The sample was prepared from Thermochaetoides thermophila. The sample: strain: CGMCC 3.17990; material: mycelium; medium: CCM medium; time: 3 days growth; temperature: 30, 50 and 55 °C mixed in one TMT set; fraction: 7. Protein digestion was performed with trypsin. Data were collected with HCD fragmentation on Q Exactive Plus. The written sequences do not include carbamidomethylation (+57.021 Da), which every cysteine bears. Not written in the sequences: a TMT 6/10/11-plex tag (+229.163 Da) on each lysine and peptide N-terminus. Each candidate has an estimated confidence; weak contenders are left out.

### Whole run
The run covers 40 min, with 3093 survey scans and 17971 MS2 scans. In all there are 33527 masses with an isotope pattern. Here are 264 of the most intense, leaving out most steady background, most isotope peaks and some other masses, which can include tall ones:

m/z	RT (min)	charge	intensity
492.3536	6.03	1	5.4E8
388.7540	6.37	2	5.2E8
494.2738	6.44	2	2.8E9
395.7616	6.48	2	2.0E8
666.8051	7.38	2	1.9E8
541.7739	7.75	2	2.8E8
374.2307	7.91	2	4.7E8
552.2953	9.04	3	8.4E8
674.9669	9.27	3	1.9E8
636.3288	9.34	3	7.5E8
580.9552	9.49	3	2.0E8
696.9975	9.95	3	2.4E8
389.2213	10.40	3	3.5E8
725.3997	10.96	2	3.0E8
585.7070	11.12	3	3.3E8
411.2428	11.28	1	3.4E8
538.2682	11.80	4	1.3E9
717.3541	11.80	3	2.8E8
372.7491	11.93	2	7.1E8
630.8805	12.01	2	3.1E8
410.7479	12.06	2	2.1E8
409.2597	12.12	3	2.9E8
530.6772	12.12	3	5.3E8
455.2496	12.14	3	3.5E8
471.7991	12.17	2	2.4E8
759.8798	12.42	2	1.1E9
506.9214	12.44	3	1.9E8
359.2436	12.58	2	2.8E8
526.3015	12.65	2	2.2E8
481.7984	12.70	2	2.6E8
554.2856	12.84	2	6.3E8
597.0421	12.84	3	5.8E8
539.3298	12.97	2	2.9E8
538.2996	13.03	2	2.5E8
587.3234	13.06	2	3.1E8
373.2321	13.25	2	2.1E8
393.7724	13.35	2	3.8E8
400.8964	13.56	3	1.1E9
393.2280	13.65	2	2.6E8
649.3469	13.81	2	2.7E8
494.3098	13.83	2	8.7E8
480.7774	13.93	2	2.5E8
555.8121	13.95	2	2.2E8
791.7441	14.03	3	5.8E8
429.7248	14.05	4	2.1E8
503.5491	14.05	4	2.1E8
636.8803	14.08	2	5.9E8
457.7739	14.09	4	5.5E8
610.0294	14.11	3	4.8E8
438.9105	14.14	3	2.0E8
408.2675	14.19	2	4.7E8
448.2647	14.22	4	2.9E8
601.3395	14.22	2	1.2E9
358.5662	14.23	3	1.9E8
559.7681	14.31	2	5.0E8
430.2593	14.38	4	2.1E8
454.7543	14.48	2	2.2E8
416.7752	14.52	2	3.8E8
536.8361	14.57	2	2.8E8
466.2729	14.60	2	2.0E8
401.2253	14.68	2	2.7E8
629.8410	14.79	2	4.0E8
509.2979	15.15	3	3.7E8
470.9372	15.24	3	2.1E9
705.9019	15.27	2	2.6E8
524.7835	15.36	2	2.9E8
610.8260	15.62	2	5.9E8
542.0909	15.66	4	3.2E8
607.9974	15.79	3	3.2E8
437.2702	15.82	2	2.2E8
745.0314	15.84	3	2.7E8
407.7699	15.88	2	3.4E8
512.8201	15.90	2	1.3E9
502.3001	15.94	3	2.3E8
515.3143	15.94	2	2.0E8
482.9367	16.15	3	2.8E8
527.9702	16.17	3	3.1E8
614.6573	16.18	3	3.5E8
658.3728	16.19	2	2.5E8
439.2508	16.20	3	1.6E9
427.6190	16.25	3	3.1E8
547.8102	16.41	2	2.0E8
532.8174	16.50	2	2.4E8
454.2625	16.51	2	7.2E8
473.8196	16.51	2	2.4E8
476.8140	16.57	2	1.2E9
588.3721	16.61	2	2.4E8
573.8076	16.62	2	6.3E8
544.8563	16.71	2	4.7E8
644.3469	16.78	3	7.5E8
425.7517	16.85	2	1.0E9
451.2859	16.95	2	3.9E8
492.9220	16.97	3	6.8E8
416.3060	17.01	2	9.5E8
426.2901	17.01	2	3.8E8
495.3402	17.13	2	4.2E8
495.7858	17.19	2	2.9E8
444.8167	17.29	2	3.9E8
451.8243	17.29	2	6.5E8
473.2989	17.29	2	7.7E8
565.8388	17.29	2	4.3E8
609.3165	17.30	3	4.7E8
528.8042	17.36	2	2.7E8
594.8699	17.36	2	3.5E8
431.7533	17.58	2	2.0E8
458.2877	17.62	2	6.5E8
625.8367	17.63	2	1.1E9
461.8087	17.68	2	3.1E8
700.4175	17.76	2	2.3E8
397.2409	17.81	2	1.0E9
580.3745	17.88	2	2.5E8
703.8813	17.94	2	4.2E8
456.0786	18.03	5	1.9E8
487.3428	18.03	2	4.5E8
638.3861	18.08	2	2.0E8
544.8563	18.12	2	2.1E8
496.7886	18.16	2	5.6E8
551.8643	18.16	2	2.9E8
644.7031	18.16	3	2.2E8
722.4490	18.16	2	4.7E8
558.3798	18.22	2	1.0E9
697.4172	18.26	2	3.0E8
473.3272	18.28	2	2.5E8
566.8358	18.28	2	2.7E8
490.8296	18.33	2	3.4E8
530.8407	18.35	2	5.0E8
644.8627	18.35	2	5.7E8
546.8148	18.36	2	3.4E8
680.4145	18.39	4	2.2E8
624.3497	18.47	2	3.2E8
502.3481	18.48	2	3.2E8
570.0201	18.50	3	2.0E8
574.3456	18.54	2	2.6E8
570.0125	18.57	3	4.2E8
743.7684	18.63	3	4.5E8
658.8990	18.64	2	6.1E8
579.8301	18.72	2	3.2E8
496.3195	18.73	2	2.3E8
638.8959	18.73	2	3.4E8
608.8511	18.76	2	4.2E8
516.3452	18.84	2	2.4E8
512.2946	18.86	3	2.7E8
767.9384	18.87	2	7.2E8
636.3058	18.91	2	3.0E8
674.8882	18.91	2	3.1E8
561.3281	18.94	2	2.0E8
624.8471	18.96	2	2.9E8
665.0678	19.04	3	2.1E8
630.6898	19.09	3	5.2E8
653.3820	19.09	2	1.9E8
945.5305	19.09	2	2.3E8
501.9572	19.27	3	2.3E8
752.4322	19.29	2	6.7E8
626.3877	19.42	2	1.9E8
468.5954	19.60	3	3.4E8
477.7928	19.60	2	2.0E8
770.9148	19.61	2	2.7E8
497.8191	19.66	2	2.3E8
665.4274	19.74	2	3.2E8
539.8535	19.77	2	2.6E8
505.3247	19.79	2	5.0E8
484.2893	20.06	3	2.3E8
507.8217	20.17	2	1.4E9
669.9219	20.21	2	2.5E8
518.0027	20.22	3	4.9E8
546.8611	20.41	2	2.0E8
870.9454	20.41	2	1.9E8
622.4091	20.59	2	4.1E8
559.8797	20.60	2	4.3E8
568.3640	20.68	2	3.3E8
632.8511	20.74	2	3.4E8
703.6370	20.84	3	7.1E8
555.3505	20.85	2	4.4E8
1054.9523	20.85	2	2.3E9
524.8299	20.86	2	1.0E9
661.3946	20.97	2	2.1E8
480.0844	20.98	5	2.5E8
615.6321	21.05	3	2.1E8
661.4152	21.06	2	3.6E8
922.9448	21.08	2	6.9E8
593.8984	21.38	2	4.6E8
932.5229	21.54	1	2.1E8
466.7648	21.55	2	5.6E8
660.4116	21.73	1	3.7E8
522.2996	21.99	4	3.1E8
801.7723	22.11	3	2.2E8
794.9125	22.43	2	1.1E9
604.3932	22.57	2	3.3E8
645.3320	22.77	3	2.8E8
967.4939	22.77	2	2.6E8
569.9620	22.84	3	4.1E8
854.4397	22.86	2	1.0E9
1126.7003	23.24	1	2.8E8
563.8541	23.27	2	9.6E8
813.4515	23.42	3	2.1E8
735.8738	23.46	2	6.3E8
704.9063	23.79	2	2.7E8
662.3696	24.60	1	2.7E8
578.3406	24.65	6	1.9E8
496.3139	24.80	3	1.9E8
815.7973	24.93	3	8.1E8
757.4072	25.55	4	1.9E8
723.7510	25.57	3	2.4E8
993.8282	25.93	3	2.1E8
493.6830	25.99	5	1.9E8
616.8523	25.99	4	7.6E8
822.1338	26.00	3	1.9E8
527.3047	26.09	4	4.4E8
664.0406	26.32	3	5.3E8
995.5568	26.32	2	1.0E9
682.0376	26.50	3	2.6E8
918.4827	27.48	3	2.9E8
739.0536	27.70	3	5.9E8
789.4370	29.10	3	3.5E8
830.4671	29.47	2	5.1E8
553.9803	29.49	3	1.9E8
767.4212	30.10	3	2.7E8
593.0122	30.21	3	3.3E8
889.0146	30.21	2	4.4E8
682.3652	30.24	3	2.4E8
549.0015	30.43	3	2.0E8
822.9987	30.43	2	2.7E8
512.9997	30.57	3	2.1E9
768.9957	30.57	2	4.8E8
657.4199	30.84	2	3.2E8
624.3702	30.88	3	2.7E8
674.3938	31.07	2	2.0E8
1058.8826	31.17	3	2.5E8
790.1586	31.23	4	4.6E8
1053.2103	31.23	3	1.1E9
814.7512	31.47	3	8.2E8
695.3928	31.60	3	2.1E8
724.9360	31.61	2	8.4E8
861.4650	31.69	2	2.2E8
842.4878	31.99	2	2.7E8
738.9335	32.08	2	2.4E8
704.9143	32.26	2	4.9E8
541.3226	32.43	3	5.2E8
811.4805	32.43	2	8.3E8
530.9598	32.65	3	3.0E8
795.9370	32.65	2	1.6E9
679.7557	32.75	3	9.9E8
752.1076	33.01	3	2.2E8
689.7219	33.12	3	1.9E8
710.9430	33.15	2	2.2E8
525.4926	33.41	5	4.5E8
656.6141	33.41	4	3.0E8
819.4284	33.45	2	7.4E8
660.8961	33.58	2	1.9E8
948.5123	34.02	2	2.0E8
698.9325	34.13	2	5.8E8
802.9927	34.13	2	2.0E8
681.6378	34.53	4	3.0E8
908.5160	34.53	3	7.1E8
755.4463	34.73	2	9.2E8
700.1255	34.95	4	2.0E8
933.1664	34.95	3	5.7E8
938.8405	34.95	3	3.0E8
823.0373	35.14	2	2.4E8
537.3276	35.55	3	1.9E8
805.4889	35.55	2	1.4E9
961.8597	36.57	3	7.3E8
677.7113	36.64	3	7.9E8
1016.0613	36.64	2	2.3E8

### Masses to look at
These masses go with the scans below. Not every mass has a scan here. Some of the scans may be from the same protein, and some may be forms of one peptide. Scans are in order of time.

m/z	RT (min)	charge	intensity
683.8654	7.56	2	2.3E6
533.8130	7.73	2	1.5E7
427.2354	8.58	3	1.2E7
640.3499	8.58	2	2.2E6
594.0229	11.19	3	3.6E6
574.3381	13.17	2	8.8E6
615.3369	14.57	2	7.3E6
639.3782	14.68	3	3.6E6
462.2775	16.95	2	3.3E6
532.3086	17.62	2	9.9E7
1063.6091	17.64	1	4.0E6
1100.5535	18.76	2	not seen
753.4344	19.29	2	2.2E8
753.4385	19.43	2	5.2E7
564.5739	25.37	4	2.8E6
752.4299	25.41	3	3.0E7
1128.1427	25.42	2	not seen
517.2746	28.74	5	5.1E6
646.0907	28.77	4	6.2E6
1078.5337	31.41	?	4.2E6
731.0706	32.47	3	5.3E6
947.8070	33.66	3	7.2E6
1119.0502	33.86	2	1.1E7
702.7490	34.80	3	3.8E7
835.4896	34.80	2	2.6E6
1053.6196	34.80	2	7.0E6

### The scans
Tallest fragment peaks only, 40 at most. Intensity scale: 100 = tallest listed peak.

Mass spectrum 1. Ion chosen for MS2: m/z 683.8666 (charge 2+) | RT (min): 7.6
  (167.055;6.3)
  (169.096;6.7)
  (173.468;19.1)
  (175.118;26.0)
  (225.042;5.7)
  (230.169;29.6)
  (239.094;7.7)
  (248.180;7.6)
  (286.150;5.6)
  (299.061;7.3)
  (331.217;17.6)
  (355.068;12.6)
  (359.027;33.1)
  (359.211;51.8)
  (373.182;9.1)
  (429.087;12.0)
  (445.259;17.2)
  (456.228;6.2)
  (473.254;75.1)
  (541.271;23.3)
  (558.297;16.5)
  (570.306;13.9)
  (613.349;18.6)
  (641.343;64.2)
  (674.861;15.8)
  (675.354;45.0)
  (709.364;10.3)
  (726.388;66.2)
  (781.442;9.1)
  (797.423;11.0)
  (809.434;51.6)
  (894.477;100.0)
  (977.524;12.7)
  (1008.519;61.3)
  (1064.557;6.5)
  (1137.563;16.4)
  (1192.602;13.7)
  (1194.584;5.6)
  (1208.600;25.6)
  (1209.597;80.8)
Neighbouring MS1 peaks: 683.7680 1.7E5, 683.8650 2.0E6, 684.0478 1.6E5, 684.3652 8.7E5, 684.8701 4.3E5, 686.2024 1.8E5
Match: ENPAPAPASQR
Conf.: 0.99
From: Zinc finger domain-containing protein (CTHT_0053050, G0SDU7, Chaetomium thermophilum)
Fragment assignments:
internal PA 169.096
y1 175.118
cleaved tag 230.169
y2-17 286.150
a1 331.217
b1 359.211
y3-17 373.182
a2 445.259
b2-17 456.228
b2 473.254
y5-17 541.271
y5 558.297
b3 570.306
a4 613.349
b4 641.343
parent-18(2+) 674.861
parent-17(2+) 675.354
y7-17 709.364
y7 726.388
a6 781.442
y8 797.423
b6 809.434
y9 894.477
b8 977.524
y10 1008.519
b9 1064.557
b10 1192.602

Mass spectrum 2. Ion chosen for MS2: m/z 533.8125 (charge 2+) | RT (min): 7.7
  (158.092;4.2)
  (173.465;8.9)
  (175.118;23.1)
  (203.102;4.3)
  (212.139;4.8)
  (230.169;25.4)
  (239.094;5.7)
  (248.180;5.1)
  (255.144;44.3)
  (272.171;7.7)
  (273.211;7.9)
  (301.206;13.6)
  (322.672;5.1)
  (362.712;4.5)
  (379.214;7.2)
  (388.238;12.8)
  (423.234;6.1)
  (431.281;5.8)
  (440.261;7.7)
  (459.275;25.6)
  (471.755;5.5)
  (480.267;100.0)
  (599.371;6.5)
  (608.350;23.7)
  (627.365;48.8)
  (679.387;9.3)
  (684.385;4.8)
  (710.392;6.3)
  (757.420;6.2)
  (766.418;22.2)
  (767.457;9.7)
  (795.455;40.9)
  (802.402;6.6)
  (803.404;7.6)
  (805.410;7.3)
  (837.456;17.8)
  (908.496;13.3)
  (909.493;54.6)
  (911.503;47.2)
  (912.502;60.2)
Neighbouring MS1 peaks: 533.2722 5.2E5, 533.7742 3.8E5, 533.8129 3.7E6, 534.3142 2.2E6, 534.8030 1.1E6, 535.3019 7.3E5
Match: ASAPAPAPR
Conf.: 0.99
From: Pyruvate dehydrogenase complex protein X component, mitochondrial (CTHT_0025050, G0S5Q0, Chaetomium thermophilum)
Fragment assignments:
y1-17 158.092
y1 175.118
cleaved tag 230.169
y2-17 255.144
y2 272.171
a1 273.211
b1 301.206
b2 388.238
y4-17 423.234
a3 431.281
y4 440.261
b3 459.275
a5 599.371
y6 608.350
b5 627.365
y7 679.387
y8 766.418
a7 767.457
b7 795.455

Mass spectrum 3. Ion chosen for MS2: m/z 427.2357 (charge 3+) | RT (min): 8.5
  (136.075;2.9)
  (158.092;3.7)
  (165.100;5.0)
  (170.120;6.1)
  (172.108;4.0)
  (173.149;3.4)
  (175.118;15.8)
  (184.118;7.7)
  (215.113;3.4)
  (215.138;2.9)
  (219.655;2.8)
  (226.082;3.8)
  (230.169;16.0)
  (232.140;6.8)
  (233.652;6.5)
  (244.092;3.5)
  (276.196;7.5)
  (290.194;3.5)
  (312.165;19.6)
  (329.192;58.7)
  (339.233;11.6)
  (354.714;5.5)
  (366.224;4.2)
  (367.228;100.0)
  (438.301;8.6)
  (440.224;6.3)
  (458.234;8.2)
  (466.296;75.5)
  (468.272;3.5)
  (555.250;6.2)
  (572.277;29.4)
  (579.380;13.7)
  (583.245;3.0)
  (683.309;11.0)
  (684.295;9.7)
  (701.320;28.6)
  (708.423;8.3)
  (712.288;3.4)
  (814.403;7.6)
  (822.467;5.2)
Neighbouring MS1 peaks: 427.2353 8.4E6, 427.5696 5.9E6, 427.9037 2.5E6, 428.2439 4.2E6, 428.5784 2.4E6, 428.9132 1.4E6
Match: HVLENEPGR
Conf.: 0.99
From: Pyruvate dehydrogenase complex protein X component, mitochondrial (CTHT_0025050, G0S5Q0, Chaetomium thermophilum)
Fragment assignments:
y1-17 158.092
y3(2+) 165.100
y1 175.118
b1(2+) 184.118
y2-17 215.113
internal EN-18 226.082
cleaved tag 230.169
y2 232.140
b2(2+) 233.652
internal EN 244.092
b3(2+) 290.194
y3-17 312.165
y3 329.192
a1 339.233
b4(2+) 354.714
b1 367.228
a2 438.301
y4-18 440.224
y4 458.234
b2 466.296
y5-17 555.250
y5 572.277
b3 579.380
y6-18 683.309
y6-17 684.295
y6 701.320
b4 708.423
y7 814.403
b5 822.467

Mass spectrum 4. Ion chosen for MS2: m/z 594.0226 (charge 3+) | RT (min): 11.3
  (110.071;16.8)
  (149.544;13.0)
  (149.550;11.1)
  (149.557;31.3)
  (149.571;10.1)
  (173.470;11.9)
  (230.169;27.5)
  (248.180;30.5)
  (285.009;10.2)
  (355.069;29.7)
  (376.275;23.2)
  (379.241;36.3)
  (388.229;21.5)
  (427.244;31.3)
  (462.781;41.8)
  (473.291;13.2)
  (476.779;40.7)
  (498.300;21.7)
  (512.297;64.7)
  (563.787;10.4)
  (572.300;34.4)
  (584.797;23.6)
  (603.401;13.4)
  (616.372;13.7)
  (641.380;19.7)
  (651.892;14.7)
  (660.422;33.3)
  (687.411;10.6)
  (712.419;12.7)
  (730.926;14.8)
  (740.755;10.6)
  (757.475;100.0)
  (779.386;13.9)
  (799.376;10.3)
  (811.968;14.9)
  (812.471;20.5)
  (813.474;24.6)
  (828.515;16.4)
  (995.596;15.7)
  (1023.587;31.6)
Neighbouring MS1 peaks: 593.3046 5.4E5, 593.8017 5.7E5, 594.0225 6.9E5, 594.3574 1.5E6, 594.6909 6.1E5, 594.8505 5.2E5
Match: RQQPNVAPGGGLK
Conf.: 0.99
From: Chitin synthase (CTHT_0051660, G0SDG1, Chaetomium thermophilum)
Fragment assignments:
cleaved tag 230.169
y1 376.275
y6(2+) 379.241
b5(2+) 427.244
b6(2+) 476.779
b7(2+) 512.297
y4 603.401
y5 660.422
y6 757.475
y7 828.515
a7 995.596
b7 1023.587

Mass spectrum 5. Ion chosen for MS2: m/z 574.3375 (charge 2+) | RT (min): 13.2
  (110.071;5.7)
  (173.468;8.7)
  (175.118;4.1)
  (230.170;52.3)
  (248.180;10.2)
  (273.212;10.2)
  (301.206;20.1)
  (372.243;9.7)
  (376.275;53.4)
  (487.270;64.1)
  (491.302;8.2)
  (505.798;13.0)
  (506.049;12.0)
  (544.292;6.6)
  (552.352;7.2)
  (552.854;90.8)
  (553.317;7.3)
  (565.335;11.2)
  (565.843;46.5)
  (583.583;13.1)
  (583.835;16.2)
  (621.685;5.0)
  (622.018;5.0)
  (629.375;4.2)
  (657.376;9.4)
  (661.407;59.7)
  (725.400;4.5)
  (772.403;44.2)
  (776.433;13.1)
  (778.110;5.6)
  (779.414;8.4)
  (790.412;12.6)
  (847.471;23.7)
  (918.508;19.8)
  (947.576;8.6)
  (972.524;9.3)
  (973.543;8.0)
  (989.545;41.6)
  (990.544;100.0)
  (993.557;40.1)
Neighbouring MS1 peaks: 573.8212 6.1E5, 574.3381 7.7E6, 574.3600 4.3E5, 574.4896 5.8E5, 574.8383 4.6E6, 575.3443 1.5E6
Match: no peptide assigned

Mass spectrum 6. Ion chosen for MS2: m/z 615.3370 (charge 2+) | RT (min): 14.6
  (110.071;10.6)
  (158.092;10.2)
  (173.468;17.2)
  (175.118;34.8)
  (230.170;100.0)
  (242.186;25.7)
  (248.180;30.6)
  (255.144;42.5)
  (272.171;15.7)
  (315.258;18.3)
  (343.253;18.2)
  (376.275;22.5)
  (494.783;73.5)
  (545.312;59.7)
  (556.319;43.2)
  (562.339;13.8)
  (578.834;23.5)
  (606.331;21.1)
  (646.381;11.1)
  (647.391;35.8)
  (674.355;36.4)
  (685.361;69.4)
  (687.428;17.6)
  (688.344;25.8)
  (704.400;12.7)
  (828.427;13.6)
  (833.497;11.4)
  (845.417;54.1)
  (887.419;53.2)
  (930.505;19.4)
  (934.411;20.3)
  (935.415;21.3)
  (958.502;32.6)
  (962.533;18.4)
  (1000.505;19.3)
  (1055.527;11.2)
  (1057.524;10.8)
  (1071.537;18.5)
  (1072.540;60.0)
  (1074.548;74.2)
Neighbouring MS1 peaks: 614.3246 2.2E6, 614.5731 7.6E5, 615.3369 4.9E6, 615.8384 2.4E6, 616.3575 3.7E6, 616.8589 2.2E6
Match: ISDEGGGIPR
Conf.: 0.99
From: Protein-serine/threonine kinase (CTHT_0013820, G0S1J5, Chaetomium thermophilum)
Fragment assignments:
y1-17 158.092
y1 175.118
cleaved tag 230.170
y2-17 255.144
y2 272.171
a1 315.258
b1 343.253
b3 545.312
y6 556.319
parent-18(2+) 606.331
b4 674.355
y7 685.361
b7 845.417
y9 887.419
a8 930.505
b8 958.502

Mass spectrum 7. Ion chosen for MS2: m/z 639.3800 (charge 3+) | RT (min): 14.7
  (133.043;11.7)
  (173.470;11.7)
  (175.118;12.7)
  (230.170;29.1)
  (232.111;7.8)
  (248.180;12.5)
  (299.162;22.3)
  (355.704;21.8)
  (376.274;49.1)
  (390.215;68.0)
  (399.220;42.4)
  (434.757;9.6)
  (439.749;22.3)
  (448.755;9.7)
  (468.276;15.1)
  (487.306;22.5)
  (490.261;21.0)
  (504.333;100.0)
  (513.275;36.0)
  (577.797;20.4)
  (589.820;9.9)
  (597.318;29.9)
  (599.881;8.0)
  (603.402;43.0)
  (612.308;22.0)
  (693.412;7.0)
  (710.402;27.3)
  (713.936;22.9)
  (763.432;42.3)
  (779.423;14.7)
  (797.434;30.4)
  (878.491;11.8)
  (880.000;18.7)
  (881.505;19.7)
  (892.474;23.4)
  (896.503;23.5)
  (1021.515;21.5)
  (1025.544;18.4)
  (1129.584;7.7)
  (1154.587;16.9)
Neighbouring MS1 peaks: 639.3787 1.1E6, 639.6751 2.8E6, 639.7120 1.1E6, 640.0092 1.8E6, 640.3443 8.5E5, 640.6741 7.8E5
Match: VTKPVQSIN[+0.9840]ESVR
Conf.: 0.40
Could also be: something else 0.60
From: Large ribosomal subunit protein mL43 (CTHT_0025660, G0S614, Chaetomium thermophilum), if the peptide is right
Fragment assignments:
y1 175.118
cleaved tag 230.170
y4 490.261
b7(2+) 599.881
b9(2+) 713.936
y10 1129.584

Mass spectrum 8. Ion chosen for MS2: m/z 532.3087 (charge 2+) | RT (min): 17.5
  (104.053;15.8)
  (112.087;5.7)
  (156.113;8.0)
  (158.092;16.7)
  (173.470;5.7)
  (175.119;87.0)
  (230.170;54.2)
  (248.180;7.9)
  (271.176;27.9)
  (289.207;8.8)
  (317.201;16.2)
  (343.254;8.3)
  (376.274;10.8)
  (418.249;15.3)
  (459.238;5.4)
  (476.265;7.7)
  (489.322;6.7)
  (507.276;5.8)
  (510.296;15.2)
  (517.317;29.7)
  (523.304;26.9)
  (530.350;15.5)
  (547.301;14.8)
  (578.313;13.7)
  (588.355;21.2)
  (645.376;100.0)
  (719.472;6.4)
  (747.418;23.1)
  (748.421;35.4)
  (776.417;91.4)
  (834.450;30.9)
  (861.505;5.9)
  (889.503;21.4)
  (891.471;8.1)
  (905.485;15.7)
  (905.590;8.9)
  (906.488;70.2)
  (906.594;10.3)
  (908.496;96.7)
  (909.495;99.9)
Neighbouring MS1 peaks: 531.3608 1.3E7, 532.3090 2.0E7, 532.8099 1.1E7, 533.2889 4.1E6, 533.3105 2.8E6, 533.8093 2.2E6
Match: STVAGMLR
Conf.: 0.99
From: Metalloendopeptidase-like protein (CTHT_0036690, G0S7K9, Chaetomium thermophilum)
Fragment assignments:
Imm-M 104.053
Imm-R-17 112.087
y1-17 158.092
y1 175.119
cleaved tag 230.170
y2-17 271.176
a1 289.207
b1 317.201
b2 418.249
y4-17 459.238
y4 476.265
a3 489.322
b3 517.317
parent-18(2+) 523.304
y5 547.301
b4 588.355
b5 645.376
y7 747.418
a6 748.421
b6 776.417
a7 861.505
b7 889.503

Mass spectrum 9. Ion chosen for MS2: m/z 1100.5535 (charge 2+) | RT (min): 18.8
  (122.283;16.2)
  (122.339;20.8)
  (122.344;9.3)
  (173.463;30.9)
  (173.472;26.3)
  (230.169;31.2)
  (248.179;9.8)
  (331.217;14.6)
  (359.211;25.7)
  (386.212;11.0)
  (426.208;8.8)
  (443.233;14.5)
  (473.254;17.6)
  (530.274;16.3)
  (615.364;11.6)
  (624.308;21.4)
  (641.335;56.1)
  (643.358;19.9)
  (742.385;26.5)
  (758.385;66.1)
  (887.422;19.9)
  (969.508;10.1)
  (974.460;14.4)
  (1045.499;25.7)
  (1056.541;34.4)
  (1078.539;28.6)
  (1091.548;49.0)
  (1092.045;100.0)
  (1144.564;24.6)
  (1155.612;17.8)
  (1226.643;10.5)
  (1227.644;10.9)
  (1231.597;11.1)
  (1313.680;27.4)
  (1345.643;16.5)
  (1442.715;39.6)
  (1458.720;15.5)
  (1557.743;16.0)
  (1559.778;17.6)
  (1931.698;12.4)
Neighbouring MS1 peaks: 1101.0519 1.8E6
Match: ENGLDESAVSNITPTGPGGR
Conf.: 0.99
From: Pyruvate dehydrogenase complex protein X component, mitochondrial (CTHT_0025050, G0S5Q0, Chaetomium thermophilum)
Fragment assignments:
cleaved tag 230.169
a1 331.217
b1 359.211
y4 386.212
y5-17 426.208
y5 443.233
b2 473.254
b3 530.274
a4 615.364
y7-17 624.308
y7 641.335
b4 643.358
y8 742.385
b5 758.385
b6 887.422
y10 969.508
b7 974.460
b8 1045.499
y11 1056.541
parent-18(2+) 1091.548
parent-17(2+) 1092.045
b9 1144.564
y12 1155.612
y13 1226.643
y13 iso1 1227.644
b10 1231.597
y14 1313.680
b11 1345.643
y15 1442.715
b12 1458.720
y16 1557.743
b13 1559.778

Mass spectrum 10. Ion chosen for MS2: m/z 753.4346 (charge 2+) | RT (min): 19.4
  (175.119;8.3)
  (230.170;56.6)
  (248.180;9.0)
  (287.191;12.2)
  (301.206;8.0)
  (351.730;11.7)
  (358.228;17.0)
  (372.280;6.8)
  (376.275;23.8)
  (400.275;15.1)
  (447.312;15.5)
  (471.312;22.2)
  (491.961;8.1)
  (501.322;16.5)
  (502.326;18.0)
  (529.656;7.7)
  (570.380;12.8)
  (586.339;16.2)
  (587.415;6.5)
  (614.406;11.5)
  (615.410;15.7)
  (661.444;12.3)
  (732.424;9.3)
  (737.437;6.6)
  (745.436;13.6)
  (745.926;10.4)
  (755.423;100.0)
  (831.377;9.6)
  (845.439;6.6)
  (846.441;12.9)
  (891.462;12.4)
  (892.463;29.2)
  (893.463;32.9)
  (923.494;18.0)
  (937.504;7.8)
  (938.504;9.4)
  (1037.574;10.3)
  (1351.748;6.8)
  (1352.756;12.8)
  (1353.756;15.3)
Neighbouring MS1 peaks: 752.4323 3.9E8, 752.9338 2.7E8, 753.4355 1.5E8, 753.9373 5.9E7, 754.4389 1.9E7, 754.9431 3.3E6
Match: GAIVCDTIAK
Conf.: 0.90
From: catechol O-methyltransferase (CTHT_0037350, G0S7X6, Chaetomium thermophilum)
Fragment assignments:
cleaved tag 230.170
b1 287.191
b2 358.228
y1 376.275
y2 447.312
b3 471.312
b4 570.380
y4 661.444
b6 845.439

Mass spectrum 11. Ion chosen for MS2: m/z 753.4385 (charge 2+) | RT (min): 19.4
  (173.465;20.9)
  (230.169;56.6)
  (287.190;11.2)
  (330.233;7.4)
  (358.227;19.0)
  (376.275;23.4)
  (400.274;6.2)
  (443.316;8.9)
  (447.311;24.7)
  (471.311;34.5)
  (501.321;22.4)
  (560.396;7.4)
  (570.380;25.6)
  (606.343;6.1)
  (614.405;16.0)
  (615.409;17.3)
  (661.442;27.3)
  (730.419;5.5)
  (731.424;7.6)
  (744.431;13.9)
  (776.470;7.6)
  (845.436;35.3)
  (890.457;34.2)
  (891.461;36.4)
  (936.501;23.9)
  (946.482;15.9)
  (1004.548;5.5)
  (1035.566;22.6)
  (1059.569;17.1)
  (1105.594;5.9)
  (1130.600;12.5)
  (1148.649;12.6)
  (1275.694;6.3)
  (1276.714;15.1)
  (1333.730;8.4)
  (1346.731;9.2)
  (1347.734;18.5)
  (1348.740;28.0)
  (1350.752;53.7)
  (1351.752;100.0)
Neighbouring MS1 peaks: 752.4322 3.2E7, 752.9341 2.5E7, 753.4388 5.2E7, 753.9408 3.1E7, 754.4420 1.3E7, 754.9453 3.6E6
The same precursor as scan 10 and at about the same time. Recurring here: that scan's b1, b2, b3, b4, b6, y1, y2 and y4.
Match: GAIVCDTIAK
Conf.: 0.99
From: catechol O-methyltransferase (CTHT_0037350, G0S7X6, Chaetomium thermophilum)
Fragment assignments:
cleaved tag 230.169
b1 287.190
a2 330.233
b2 358.227
y1 376.275
a3 443.316
y2 447.311
b3 471.311
y3 560.396
b4 570.380
y4 661.442
parent-18(2+) 744.431
y5 776.470
b6 845.436
y6 936.501
b7 946.482
y7 1035.566
b8 1059.569
b9 1130.600
y8 1148.649

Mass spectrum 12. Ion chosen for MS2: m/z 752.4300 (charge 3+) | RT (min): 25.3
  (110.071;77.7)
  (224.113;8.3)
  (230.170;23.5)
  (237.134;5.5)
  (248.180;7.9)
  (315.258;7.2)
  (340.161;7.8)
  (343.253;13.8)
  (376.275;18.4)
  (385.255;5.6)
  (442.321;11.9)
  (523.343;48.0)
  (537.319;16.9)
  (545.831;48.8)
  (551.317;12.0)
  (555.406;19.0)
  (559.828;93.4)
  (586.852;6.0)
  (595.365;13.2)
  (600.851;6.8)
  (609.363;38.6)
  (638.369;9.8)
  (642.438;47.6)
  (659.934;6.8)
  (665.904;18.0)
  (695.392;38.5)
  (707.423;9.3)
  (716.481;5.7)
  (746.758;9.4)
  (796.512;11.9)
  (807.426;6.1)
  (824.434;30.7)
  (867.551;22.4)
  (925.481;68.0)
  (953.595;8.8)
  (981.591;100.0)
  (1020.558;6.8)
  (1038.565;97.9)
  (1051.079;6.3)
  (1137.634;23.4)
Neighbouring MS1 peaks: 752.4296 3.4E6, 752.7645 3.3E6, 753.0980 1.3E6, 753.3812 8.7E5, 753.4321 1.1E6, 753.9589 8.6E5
Match: IVLSPGANHVLTEGDFK
Conf.: 0.99
From: Ribokinase (CTHT_0030580, G0S3T6, Chaetomium thermophilum)
Fragment assignments:
Imm-H 110.071
cleaved tag 230.170
internal HV 237.134
a1 315.258
internal PGAN 340.161
b1 343.253
y1 376.275
b2 442.321
y2 523.343
b9-17(2+) 551.317
b3 555.406
b9(2+) 559.828
b10-17(2+) 600.851
b10(2+) 609.363
y3 638.369
b4 642.438
b11(2+) 665.904
y4 695.392
b12-18(2+) 707.423
parent-17(3+) 746.758
b6 796.512
y13(2+) 807.426
y5 824.434
b7 867.551
y6 925.481
a8 953.595
b8 981.591
y7-18 1020.558
y7 1038.565
y8 1137.634

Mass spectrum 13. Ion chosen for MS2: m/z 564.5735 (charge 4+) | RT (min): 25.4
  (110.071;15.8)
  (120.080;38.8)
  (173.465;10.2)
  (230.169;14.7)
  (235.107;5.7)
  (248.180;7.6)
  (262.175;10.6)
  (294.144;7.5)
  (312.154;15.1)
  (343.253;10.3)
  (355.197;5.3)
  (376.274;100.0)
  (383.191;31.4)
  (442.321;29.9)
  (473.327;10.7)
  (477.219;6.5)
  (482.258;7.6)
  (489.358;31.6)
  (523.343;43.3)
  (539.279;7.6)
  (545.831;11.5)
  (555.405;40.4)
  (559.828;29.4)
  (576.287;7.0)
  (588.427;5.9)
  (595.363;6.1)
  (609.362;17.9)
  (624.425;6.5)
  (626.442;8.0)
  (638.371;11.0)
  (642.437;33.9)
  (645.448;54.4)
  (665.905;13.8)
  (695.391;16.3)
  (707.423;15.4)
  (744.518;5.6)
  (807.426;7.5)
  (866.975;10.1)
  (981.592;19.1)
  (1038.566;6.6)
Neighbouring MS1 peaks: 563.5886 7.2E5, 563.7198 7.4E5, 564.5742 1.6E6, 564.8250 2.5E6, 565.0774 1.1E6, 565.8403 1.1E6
Same neutral mass as scan 12, at another charge and at about the same time. Recurring here: that scan's b10(2+), b11(2+), y1, y2, y3, y4, y7 and y13(2+).
Match: IVLSPGANHVLTEGDFK
Conf.: 0.99
From: Ribokinase (CTHT_0030580, G0S3T6, Chaetomium thermophilum)
Fragment assignments:
Imm-H 110.071
Imm-F 120.080
cleaved tag 230.169
y2(2+) 262.175
b1 343.253
internal LSPG 355.197
y1 376.274
b2 442.321
internal PGANH 477.219
y2 523.343
b3 555.405
b9(2+) 559.828
internal PGANHV 576.287
b10(2+) 609.362
b4-18 624.425
y3 638.371
b4 642.437
b11(2+) 665.905
y4 695.391
b12-18(2+) 707.423
y13(2+) 807.426
b15(2+) 866.975
b8 981.592
y7 1038.566

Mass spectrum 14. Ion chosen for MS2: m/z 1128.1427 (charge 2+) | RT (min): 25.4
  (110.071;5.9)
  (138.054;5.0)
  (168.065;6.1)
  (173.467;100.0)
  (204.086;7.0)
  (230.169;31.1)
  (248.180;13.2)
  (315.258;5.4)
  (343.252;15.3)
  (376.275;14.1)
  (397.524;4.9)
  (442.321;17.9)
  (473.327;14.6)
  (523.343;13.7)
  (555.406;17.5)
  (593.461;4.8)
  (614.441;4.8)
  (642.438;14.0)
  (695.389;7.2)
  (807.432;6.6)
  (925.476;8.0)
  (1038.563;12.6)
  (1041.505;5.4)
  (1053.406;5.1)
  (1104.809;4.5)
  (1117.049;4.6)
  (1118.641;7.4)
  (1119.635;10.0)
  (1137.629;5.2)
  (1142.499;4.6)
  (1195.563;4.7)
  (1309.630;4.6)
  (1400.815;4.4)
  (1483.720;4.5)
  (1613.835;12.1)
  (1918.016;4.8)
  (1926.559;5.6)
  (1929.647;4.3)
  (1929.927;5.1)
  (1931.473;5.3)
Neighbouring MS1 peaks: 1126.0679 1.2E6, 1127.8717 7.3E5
The same neutral mass as scan 12, at another charge and at about the same time. Recurring here: scan 12's b4, y1, y2, y4, y6, y7, y8 and y13(2+).
Match: IVLSPGANHVLTEGDFK
Conf.: 0.99
From: Ribokinase (CTHT_0030580, G0S3T6, Chaetomium thermophilum)
Fragment assignments:
Imm-H 110.071
cleaved tag 230.169
a1 315.258
b1 343.252
y1 376.275
b2 442.321
y2 523.343
b3 555.406
a4 614.441
b4 642.438
y4 695.389
y13(2+) 807.432
y6 925.476
y7 1038.563
b9 1118.641
parent-17(2+) 1119.635
y8 1137.629
y13 1613.835

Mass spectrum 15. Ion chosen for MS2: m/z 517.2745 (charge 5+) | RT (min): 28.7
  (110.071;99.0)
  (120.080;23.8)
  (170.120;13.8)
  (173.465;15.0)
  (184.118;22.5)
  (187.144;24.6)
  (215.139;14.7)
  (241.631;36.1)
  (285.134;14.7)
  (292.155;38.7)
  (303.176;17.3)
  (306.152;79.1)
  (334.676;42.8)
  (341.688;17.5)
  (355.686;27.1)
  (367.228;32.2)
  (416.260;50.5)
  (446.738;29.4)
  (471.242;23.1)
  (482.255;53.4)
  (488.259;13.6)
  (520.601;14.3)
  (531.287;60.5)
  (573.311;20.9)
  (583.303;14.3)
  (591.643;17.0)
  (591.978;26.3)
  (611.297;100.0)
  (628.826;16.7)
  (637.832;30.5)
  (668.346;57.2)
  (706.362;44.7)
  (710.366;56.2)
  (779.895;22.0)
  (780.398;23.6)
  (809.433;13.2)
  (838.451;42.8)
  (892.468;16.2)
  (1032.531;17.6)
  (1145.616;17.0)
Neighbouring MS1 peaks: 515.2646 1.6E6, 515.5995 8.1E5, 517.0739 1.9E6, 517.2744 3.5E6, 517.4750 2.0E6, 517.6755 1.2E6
Match: HDEVVTLFHELGHGIHDLAGR with an M+1 precursor
Conf.: 0.99
From: Metalloendopeptidase-like protein (CTHT_0036690, G0S7K9, Chaetomium thermophilum)
Fragment assignments:
Imm-H 110.071
Imm-F 120.080
b1(2+) 184.118
internal TL-28 187.144
internal TL 215.139
b2(2+) 241.631
internal FH 285.134
y3 303.176
b3(2+) 306.152
y6(2+) 334.676
b4(2+) 355.686
b1 367.228
y4 416.260
b6-18(2+) 446.738
y13(3+) 471.242
b2 482.255
y9(2+) 488.259
y5 531.287
y11(2+) 573.311
a3 583.303
y16(3+) 591.643
y16(3+) iso1 591.978
b3 611.297
y12-18(2+) 628.826
y12(2+) 637.832
y6 668.346
y13(2+) 706.362
b4 710.366
y14(2+) 779.895
y14(2+) iso1 780.398
b5 809.433
y8 838.451
b6-18 892.468
y10 1032.531
y11 1145.616

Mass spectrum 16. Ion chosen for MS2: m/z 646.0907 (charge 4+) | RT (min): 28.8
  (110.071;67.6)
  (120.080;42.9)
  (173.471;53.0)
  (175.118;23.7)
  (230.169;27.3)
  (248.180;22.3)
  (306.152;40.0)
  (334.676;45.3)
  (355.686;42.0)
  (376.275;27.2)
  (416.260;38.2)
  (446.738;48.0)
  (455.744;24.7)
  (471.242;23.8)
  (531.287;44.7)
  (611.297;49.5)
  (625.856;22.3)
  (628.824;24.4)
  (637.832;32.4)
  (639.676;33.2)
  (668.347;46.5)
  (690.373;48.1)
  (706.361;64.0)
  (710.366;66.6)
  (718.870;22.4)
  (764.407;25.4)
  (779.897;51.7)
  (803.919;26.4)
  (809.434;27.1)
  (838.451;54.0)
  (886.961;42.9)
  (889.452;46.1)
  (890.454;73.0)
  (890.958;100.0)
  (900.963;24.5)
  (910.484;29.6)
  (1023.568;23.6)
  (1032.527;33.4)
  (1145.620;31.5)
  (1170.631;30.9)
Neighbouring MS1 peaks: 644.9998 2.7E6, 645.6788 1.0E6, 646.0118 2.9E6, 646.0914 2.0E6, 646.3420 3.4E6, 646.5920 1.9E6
Match: HDEVVTLFHELGHGIHDLAGR
Conf.: 0.99
From: Metalloendopeptidase-like protein (CTHT_0036690, G0S7K9, Chaetomium thermophilum)
Fragment assignments:
Imm-H 110.071
Imm-F 120.080
y1 175.118
cleaved tag 230.169
b3(2+) 306.152
y6(2+) 334.676
b4(2+) 355.686
y4 416.260
b6-18(2+) 446.738
b6(2+) 455.744
y13(3+) 471.242
y5 531.287
b3 611.297
y12-18(2+) 628.824
y12(2+) 637.832
y6 668.347
y13(2+) 706.361
b4 710.366
b10(2+) 718.870
y7-17 764.407
y14(2+) 779.897
b12(2+) 803.919
b5 809.434
y8 838.451
y16(2+) 886.961
b14(2+) 900.963
b6 910.484
b7 1023.568
y10 1032.527
y11 1145.620
b8 1170.631

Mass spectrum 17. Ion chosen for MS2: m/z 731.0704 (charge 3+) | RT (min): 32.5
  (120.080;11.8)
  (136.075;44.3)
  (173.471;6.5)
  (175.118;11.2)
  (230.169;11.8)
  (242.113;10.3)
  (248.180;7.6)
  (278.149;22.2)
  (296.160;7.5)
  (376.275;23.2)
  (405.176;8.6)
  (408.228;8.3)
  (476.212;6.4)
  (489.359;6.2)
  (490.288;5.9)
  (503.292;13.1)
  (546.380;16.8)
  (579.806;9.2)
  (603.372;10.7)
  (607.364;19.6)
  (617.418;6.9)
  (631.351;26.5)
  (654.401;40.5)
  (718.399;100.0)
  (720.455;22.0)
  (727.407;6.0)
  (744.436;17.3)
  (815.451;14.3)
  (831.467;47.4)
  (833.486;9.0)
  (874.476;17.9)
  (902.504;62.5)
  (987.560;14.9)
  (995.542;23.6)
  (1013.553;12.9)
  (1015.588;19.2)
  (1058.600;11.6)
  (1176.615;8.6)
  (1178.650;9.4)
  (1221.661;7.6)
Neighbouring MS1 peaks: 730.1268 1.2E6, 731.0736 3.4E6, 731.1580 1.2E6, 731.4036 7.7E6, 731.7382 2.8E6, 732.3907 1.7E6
Match: M[+15.9949]LLDPPTYLASLQTNIR
Conf.: 0.99
From: Acylphosphatase-like domain-containing protein (CTHT_0009720, G0S0E4, Chaetomium thermophilum)
Fragment assignments:
Imm-Y 136.075
y1 175.118
cleaved tag 230.169
internal PPT-18 278.149
internal PPT 296.160
b2 490.288
y4 503.292
b3 603.372
y5 631.351
b4-64 654.401
b4 718.399
y6-17 727.407
y6 744.436
b5 815.451
y7 831.467
y8 902.504
b7-18 995.542
b7 1013.553
y9 1015.588
b8 1176.615
y10 1178.650

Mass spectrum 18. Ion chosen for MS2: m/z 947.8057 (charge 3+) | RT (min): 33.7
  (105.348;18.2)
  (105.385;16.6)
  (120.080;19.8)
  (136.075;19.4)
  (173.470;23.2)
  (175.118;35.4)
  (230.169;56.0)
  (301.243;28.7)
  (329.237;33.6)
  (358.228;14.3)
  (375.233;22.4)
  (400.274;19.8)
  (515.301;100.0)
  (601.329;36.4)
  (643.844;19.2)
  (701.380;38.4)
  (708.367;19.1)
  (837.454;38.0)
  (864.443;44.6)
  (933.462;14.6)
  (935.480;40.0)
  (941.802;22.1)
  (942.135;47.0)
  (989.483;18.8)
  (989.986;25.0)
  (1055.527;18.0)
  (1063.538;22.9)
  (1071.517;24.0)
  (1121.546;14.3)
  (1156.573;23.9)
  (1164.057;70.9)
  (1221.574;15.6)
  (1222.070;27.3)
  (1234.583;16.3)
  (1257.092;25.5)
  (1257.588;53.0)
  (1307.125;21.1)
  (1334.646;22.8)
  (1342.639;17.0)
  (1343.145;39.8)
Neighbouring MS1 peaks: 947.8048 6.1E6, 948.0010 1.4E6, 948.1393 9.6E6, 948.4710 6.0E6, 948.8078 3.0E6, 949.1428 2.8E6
Match: VADWYAQSFEELTSMPRPELSR
Conf.: 0.99
From: Protein-serine/threonine kinase (CTHT_0013820, G0S1J5, Chaetomium thermophilum)
Fragment assignments:
Imm-F 120.080
Imm-Y 136.075
y1 175.118
cleaved tag 230.169
a1 301.243
b1 329.237
y3 375.233
b2 400.274
b3 515.301
y5 601.329
y11(2+) 643.844
b4 701.380
y12(2+) 708.367
y7-17 837.454
b5 864.443
b6 935.480
parent-18(3+) 941.802
parent-17(3+) 942.135
y17(2+) 989.483
y17(2+) iso1 989.986
y9-17 1055.527
b7 1063.538
y10-17 1156.573
y19(2+) 1164.057
y20(2+) 1221.574
y20(2+) iso1 1222.070
y21(2+) 1257.092
y21(2+) iso1 1257.588

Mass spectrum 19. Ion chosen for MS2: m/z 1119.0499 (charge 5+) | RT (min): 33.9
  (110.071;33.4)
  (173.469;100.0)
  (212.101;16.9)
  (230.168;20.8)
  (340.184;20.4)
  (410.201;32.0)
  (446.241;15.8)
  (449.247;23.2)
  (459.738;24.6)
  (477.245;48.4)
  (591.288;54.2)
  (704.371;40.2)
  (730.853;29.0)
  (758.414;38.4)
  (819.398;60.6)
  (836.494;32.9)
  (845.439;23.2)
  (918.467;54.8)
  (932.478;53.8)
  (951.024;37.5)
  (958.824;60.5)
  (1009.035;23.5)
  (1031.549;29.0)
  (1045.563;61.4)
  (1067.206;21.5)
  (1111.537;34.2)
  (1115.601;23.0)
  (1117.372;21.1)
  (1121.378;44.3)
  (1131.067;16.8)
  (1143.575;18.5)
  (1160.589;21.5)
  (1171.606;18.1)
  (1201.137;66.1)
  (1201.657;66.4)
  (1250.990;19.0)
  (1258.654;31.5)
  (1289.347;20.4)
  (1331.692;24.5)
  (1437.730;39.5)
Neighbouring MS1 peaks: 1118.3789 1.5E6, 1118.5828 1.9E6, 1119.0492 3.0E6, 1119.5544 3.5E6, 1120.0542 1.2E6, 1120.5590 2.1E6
Match: unidentified

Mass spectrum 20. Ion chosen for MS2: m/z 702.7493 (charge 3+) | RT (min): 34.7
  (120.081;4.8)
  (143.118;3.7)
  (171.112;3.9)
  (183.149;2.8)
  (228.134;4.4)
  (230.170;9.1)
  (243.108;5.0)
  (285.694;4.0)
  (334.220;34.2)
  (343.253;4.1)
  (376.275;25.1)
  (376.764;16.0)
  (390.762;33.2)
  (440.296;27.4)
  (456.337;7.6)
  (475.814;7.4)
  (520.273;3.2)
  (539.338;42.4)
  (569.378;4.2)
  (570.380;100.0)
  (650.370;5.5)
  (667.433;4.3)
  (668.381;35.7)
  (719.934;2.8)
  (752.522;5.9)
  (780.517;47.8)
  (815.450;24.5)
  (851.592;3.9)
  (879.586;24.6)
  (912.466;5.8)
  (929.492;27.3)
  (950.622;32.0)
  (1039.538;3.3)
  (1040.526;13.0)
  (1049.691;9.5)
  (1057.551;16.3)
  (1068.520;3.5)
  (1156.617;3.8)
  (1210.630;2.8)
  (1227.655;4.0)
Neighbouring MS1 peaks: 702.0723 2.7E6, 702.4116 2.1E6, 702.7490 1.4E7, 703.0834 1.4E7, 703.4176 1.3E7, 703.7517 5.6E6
Match: LLNPLVAVQNFEYK
Conf.: 0.99
From: Chitin synthase (CTHT_0051660, G0SDG1, Chaetomium thermophilum)
Fragment assignments:
Imm-F 120.081
internal VA-28 143.118
internal VA 171.112
internal LN 228.134
cleaved tag 230.170
internal QN 243.108
b1 343.253
y1 376.275
b2 456.337
y6-18(2+) 520.273
y2 539.338
b3 570.380
y3-18 650.370
b4 667.433
y3 668.381
a5 752.522
b5 780.517
y4 815.450
a6 851.592
b6 879.586
y5-17 912.466
y5 929.492
b7 950.622
y6-18 1039.538
y6-17 1040.526
b8 1049.691
y6 1057.551
y7 1156.617
y8-17 1210.630
y8 1227.655

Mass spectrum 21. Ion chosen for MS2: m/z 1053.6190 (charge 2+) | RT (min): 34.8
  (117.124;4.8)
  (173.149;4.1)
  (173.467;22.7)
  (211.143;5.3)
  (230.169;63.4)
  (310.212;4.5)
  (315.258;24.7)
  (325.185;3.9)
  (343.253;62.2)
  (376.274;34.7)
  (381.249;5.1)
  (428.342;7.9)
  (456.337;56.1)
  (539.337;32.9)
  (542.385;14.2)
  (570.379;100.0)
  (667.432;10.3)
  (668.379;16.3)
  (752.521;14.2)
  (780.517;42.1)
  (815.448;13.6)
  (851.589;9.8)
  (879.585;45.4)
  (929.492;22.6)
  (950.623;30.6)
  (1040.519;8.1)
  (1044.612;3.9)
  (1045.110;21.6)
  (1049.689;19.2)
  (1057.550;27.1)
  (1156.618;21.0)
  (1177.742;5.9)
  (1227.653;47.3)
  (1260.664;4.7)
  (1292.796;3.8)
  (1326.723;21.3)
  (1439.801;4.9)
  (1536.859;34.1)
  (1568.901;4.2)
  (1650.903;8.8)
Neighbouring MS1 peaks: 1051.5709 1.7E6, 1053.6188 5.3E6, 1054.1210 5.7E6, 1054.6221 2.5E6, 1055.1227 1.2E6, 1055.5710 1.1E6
Same neutral mass as scan 20, at another charge and at about the same time. The peaks in common include scan 20's y1, y2, y3, y4, y5, y6, y7 and y8.
Match: LLNPLVAVQNFEYK
Conf.: 0.99
From: Chitin synthase (CTHT_0051660, G0SDG1, Chaetomium thermophilum)
Fragment assignments:
internal PL 211.143
cleaved tag 230.169
internal PLV 310.212
a1 315.258
internal LNP 325.185
b1 343.253
y1 376.274
internal PLVA 381.249
a2 428.342
b2 456.337
y2 539.337
a3 542.385
b3 570.379
b4 667.432
y3 668.379
a5 752.521
b5 780.517
y4 815.448
a6 851.589
b6 879.585
y5 929.492
b7 950.623
y6-17 1040.519
parent-18(2+) 1044.612
parent-17(2+) 1045.110
b8 1049.689
y6 1057.550
y7 1156.618
b9 1177.742
y8 1227.653
y9 1326.723
y10 1439.801
y11 1536.859
y12 1650.903

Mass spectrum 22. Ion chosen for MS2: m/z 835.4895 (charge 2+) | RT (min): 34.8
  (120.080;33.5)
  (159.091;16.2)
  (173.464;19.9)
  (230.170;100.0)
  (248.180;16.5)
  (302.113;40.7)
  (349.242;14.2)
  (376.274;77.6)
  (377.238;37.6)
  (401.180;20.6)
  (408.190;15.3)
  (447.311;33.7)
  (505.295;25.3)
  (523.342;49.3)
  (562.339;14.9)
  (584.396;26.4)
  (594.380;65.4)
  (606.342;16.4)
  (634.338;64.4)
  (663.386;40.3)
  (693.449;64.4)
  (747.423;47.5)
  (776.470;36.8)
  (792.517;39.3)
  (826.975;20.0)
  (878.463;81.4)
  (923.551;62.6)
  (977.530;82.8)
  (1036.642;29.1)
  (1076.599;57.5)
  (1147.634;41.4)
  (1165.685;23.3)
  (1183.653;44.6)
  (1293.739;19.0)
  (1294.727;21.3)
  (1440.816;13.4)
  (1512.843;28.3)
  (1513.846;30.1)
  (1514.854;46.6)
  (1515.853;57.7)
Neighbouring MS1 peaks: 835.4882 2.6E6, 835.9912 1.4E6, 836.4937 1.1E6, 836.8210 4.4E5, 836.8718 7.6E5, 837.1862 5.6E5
Match: FQELMVVAFK
Conf.: 0.99
From: GTPase-activating protein gyp2-like protein (CTHT_0007900, G0RZW8, Chaetomium thermophilum)
Fragment assignments:
Imm-F 120.080
cleaved tag 230.170
a1 349.242
y1 376.274
b1 377.238
b2 505.295
y2 523.342
y3 594.380
a3 606.342
b3 634.338
y4 693.449
b4 747.423
y5 792.517
parent-17(2+) 826.975
b5 878.463
y6 923.551
b6 977.530
y7 1036.642
b7 1076.599
b8 1147.634
y8 1165.685
y9 1293.739

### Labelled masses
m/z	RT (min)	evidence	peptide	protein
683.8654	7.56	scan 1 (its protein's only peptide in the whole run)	ENPAPAPASQR	Zinc finger domain-containing protein (G0SDU7) (rests on one peptide)
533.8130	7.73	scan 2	ASAPAPAPR	CTHT_0025050
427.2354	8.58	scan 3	HVLENEPGR	CTHT_0025050
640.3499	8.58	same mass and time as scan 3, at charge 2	HVLENEPGR	CTHT_0025050
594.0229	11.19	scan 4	RQQPNVAPGGGLK	Chitin synthase (G0SDG1)
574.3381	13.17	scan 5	no label	-
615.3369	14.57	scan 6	ISDEGGGIPR	Protein-serine/threonine kinase (G0S1J5)
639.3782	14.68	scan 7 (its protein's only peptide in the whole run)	VTKPVQSIN[+0.9840]ESVR (only a guess)	Large ribosomal subunit protein mL43 (G0S614), if the peptide is right (rests on one peptide)
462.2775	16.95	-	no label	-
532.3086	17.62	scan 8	STVAGMLR	Metalloendopeptidase-like protein (G0S7K9)
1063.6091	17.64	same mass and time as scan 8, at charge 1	STVAGMLR	Metalloendopeptidase-like protein (G0S7K9)
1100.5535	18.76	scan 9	ENGLDESAVSNITPTGPGGR	CTHT_0025050
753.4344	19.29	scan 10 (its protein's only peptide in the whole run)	GAIVCDTIAK	catechol O-methyltransferase (G0S7X6) (rests on one peptide)
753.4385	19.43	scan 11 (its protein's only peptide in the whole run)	GAIVCDTIAK	catechol O-methyltransferase (G0S7X6) (rests on one peptide)
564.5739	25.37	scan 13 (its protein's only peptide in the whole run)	IVLSPGANHVLTEGDFK	Ribokinase (G0S3T6) (rests on one peptide)
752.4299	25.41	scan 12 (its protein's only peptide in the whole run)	IVLSPGANHVLTEGDFK	Ribokinase (G0S3T6) (rests on one peptide)
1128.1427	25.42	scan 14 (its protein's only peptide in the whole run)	IVLSPGANHVLTEGDFK	Ribokinase (G0S3T6) (rests on one peptide)
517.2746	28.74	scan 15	HDEVVTLFHELGHGIHDLAGR with an M+1 precursor	Metalloendopeptidase-like protein (G0S7K9)
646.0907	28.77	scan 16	HDEVVTLFHELGHGIHDLAGR	Metalloendopeptidase-like protein (G0S7K9)
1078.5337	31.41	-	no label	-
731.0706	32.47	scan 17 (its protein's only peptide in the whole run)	M[+15.9949]LLDPPTYLASLQTNIR	Acylphosphatase-like domain-containing protein (G0S0E4) (rests on one peptide)
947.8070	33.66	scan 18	VADWYAQSFEELTSMPRPELSR	Protein-serine/threonine kinase (G0S1J5)
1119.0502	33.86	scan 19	no label	-
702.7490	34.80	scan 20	LLNPLVAVQNFEYK	Chitin synthase (G0SDG1)
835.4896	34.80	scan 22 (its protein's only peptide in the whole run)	FQELMVVAFK	GTPase-activating protein gyp2-like protein (G0RZW8) (rests on one peptide)
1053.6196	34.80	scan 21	LLNPLVAVQNFEYK	Chitin synthase (G0SDG1)

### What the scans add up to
- Scans 2, 3 and 9: 3 peptides of Pyruvate dehydrogenase complex protein X component, mitochondrial (CTHT_0025050, G0S5Q0, Chaetomium thermophilum). These scans cover residues 186-205, 257-265 and 431-439 of its 442 residues.
- Scans 4, 20 and 21: 2 peptides of Chitin synthase (CTHT_0051660, G0SDG1, Chaetomium thermophilum). These scans cover residues 115-127 and 402-415 of its 904 residues.
- Scans 6 and 18: 2 peptides of Protein-serine/threonine kinase (CTHT_0013820, G0S1J5, Chaetomium thermophilum). These scans cover residues 112-133 and 374-383 of its 464 residues.
- Scans 8, 15 and 16: 2 peptides of Metalloendopeptidase-like protein (CTHT_0036690, G0S7K9, Chaetomium thermophilum). These scans cover residues 380-387 and 496-516 of its 722 residues.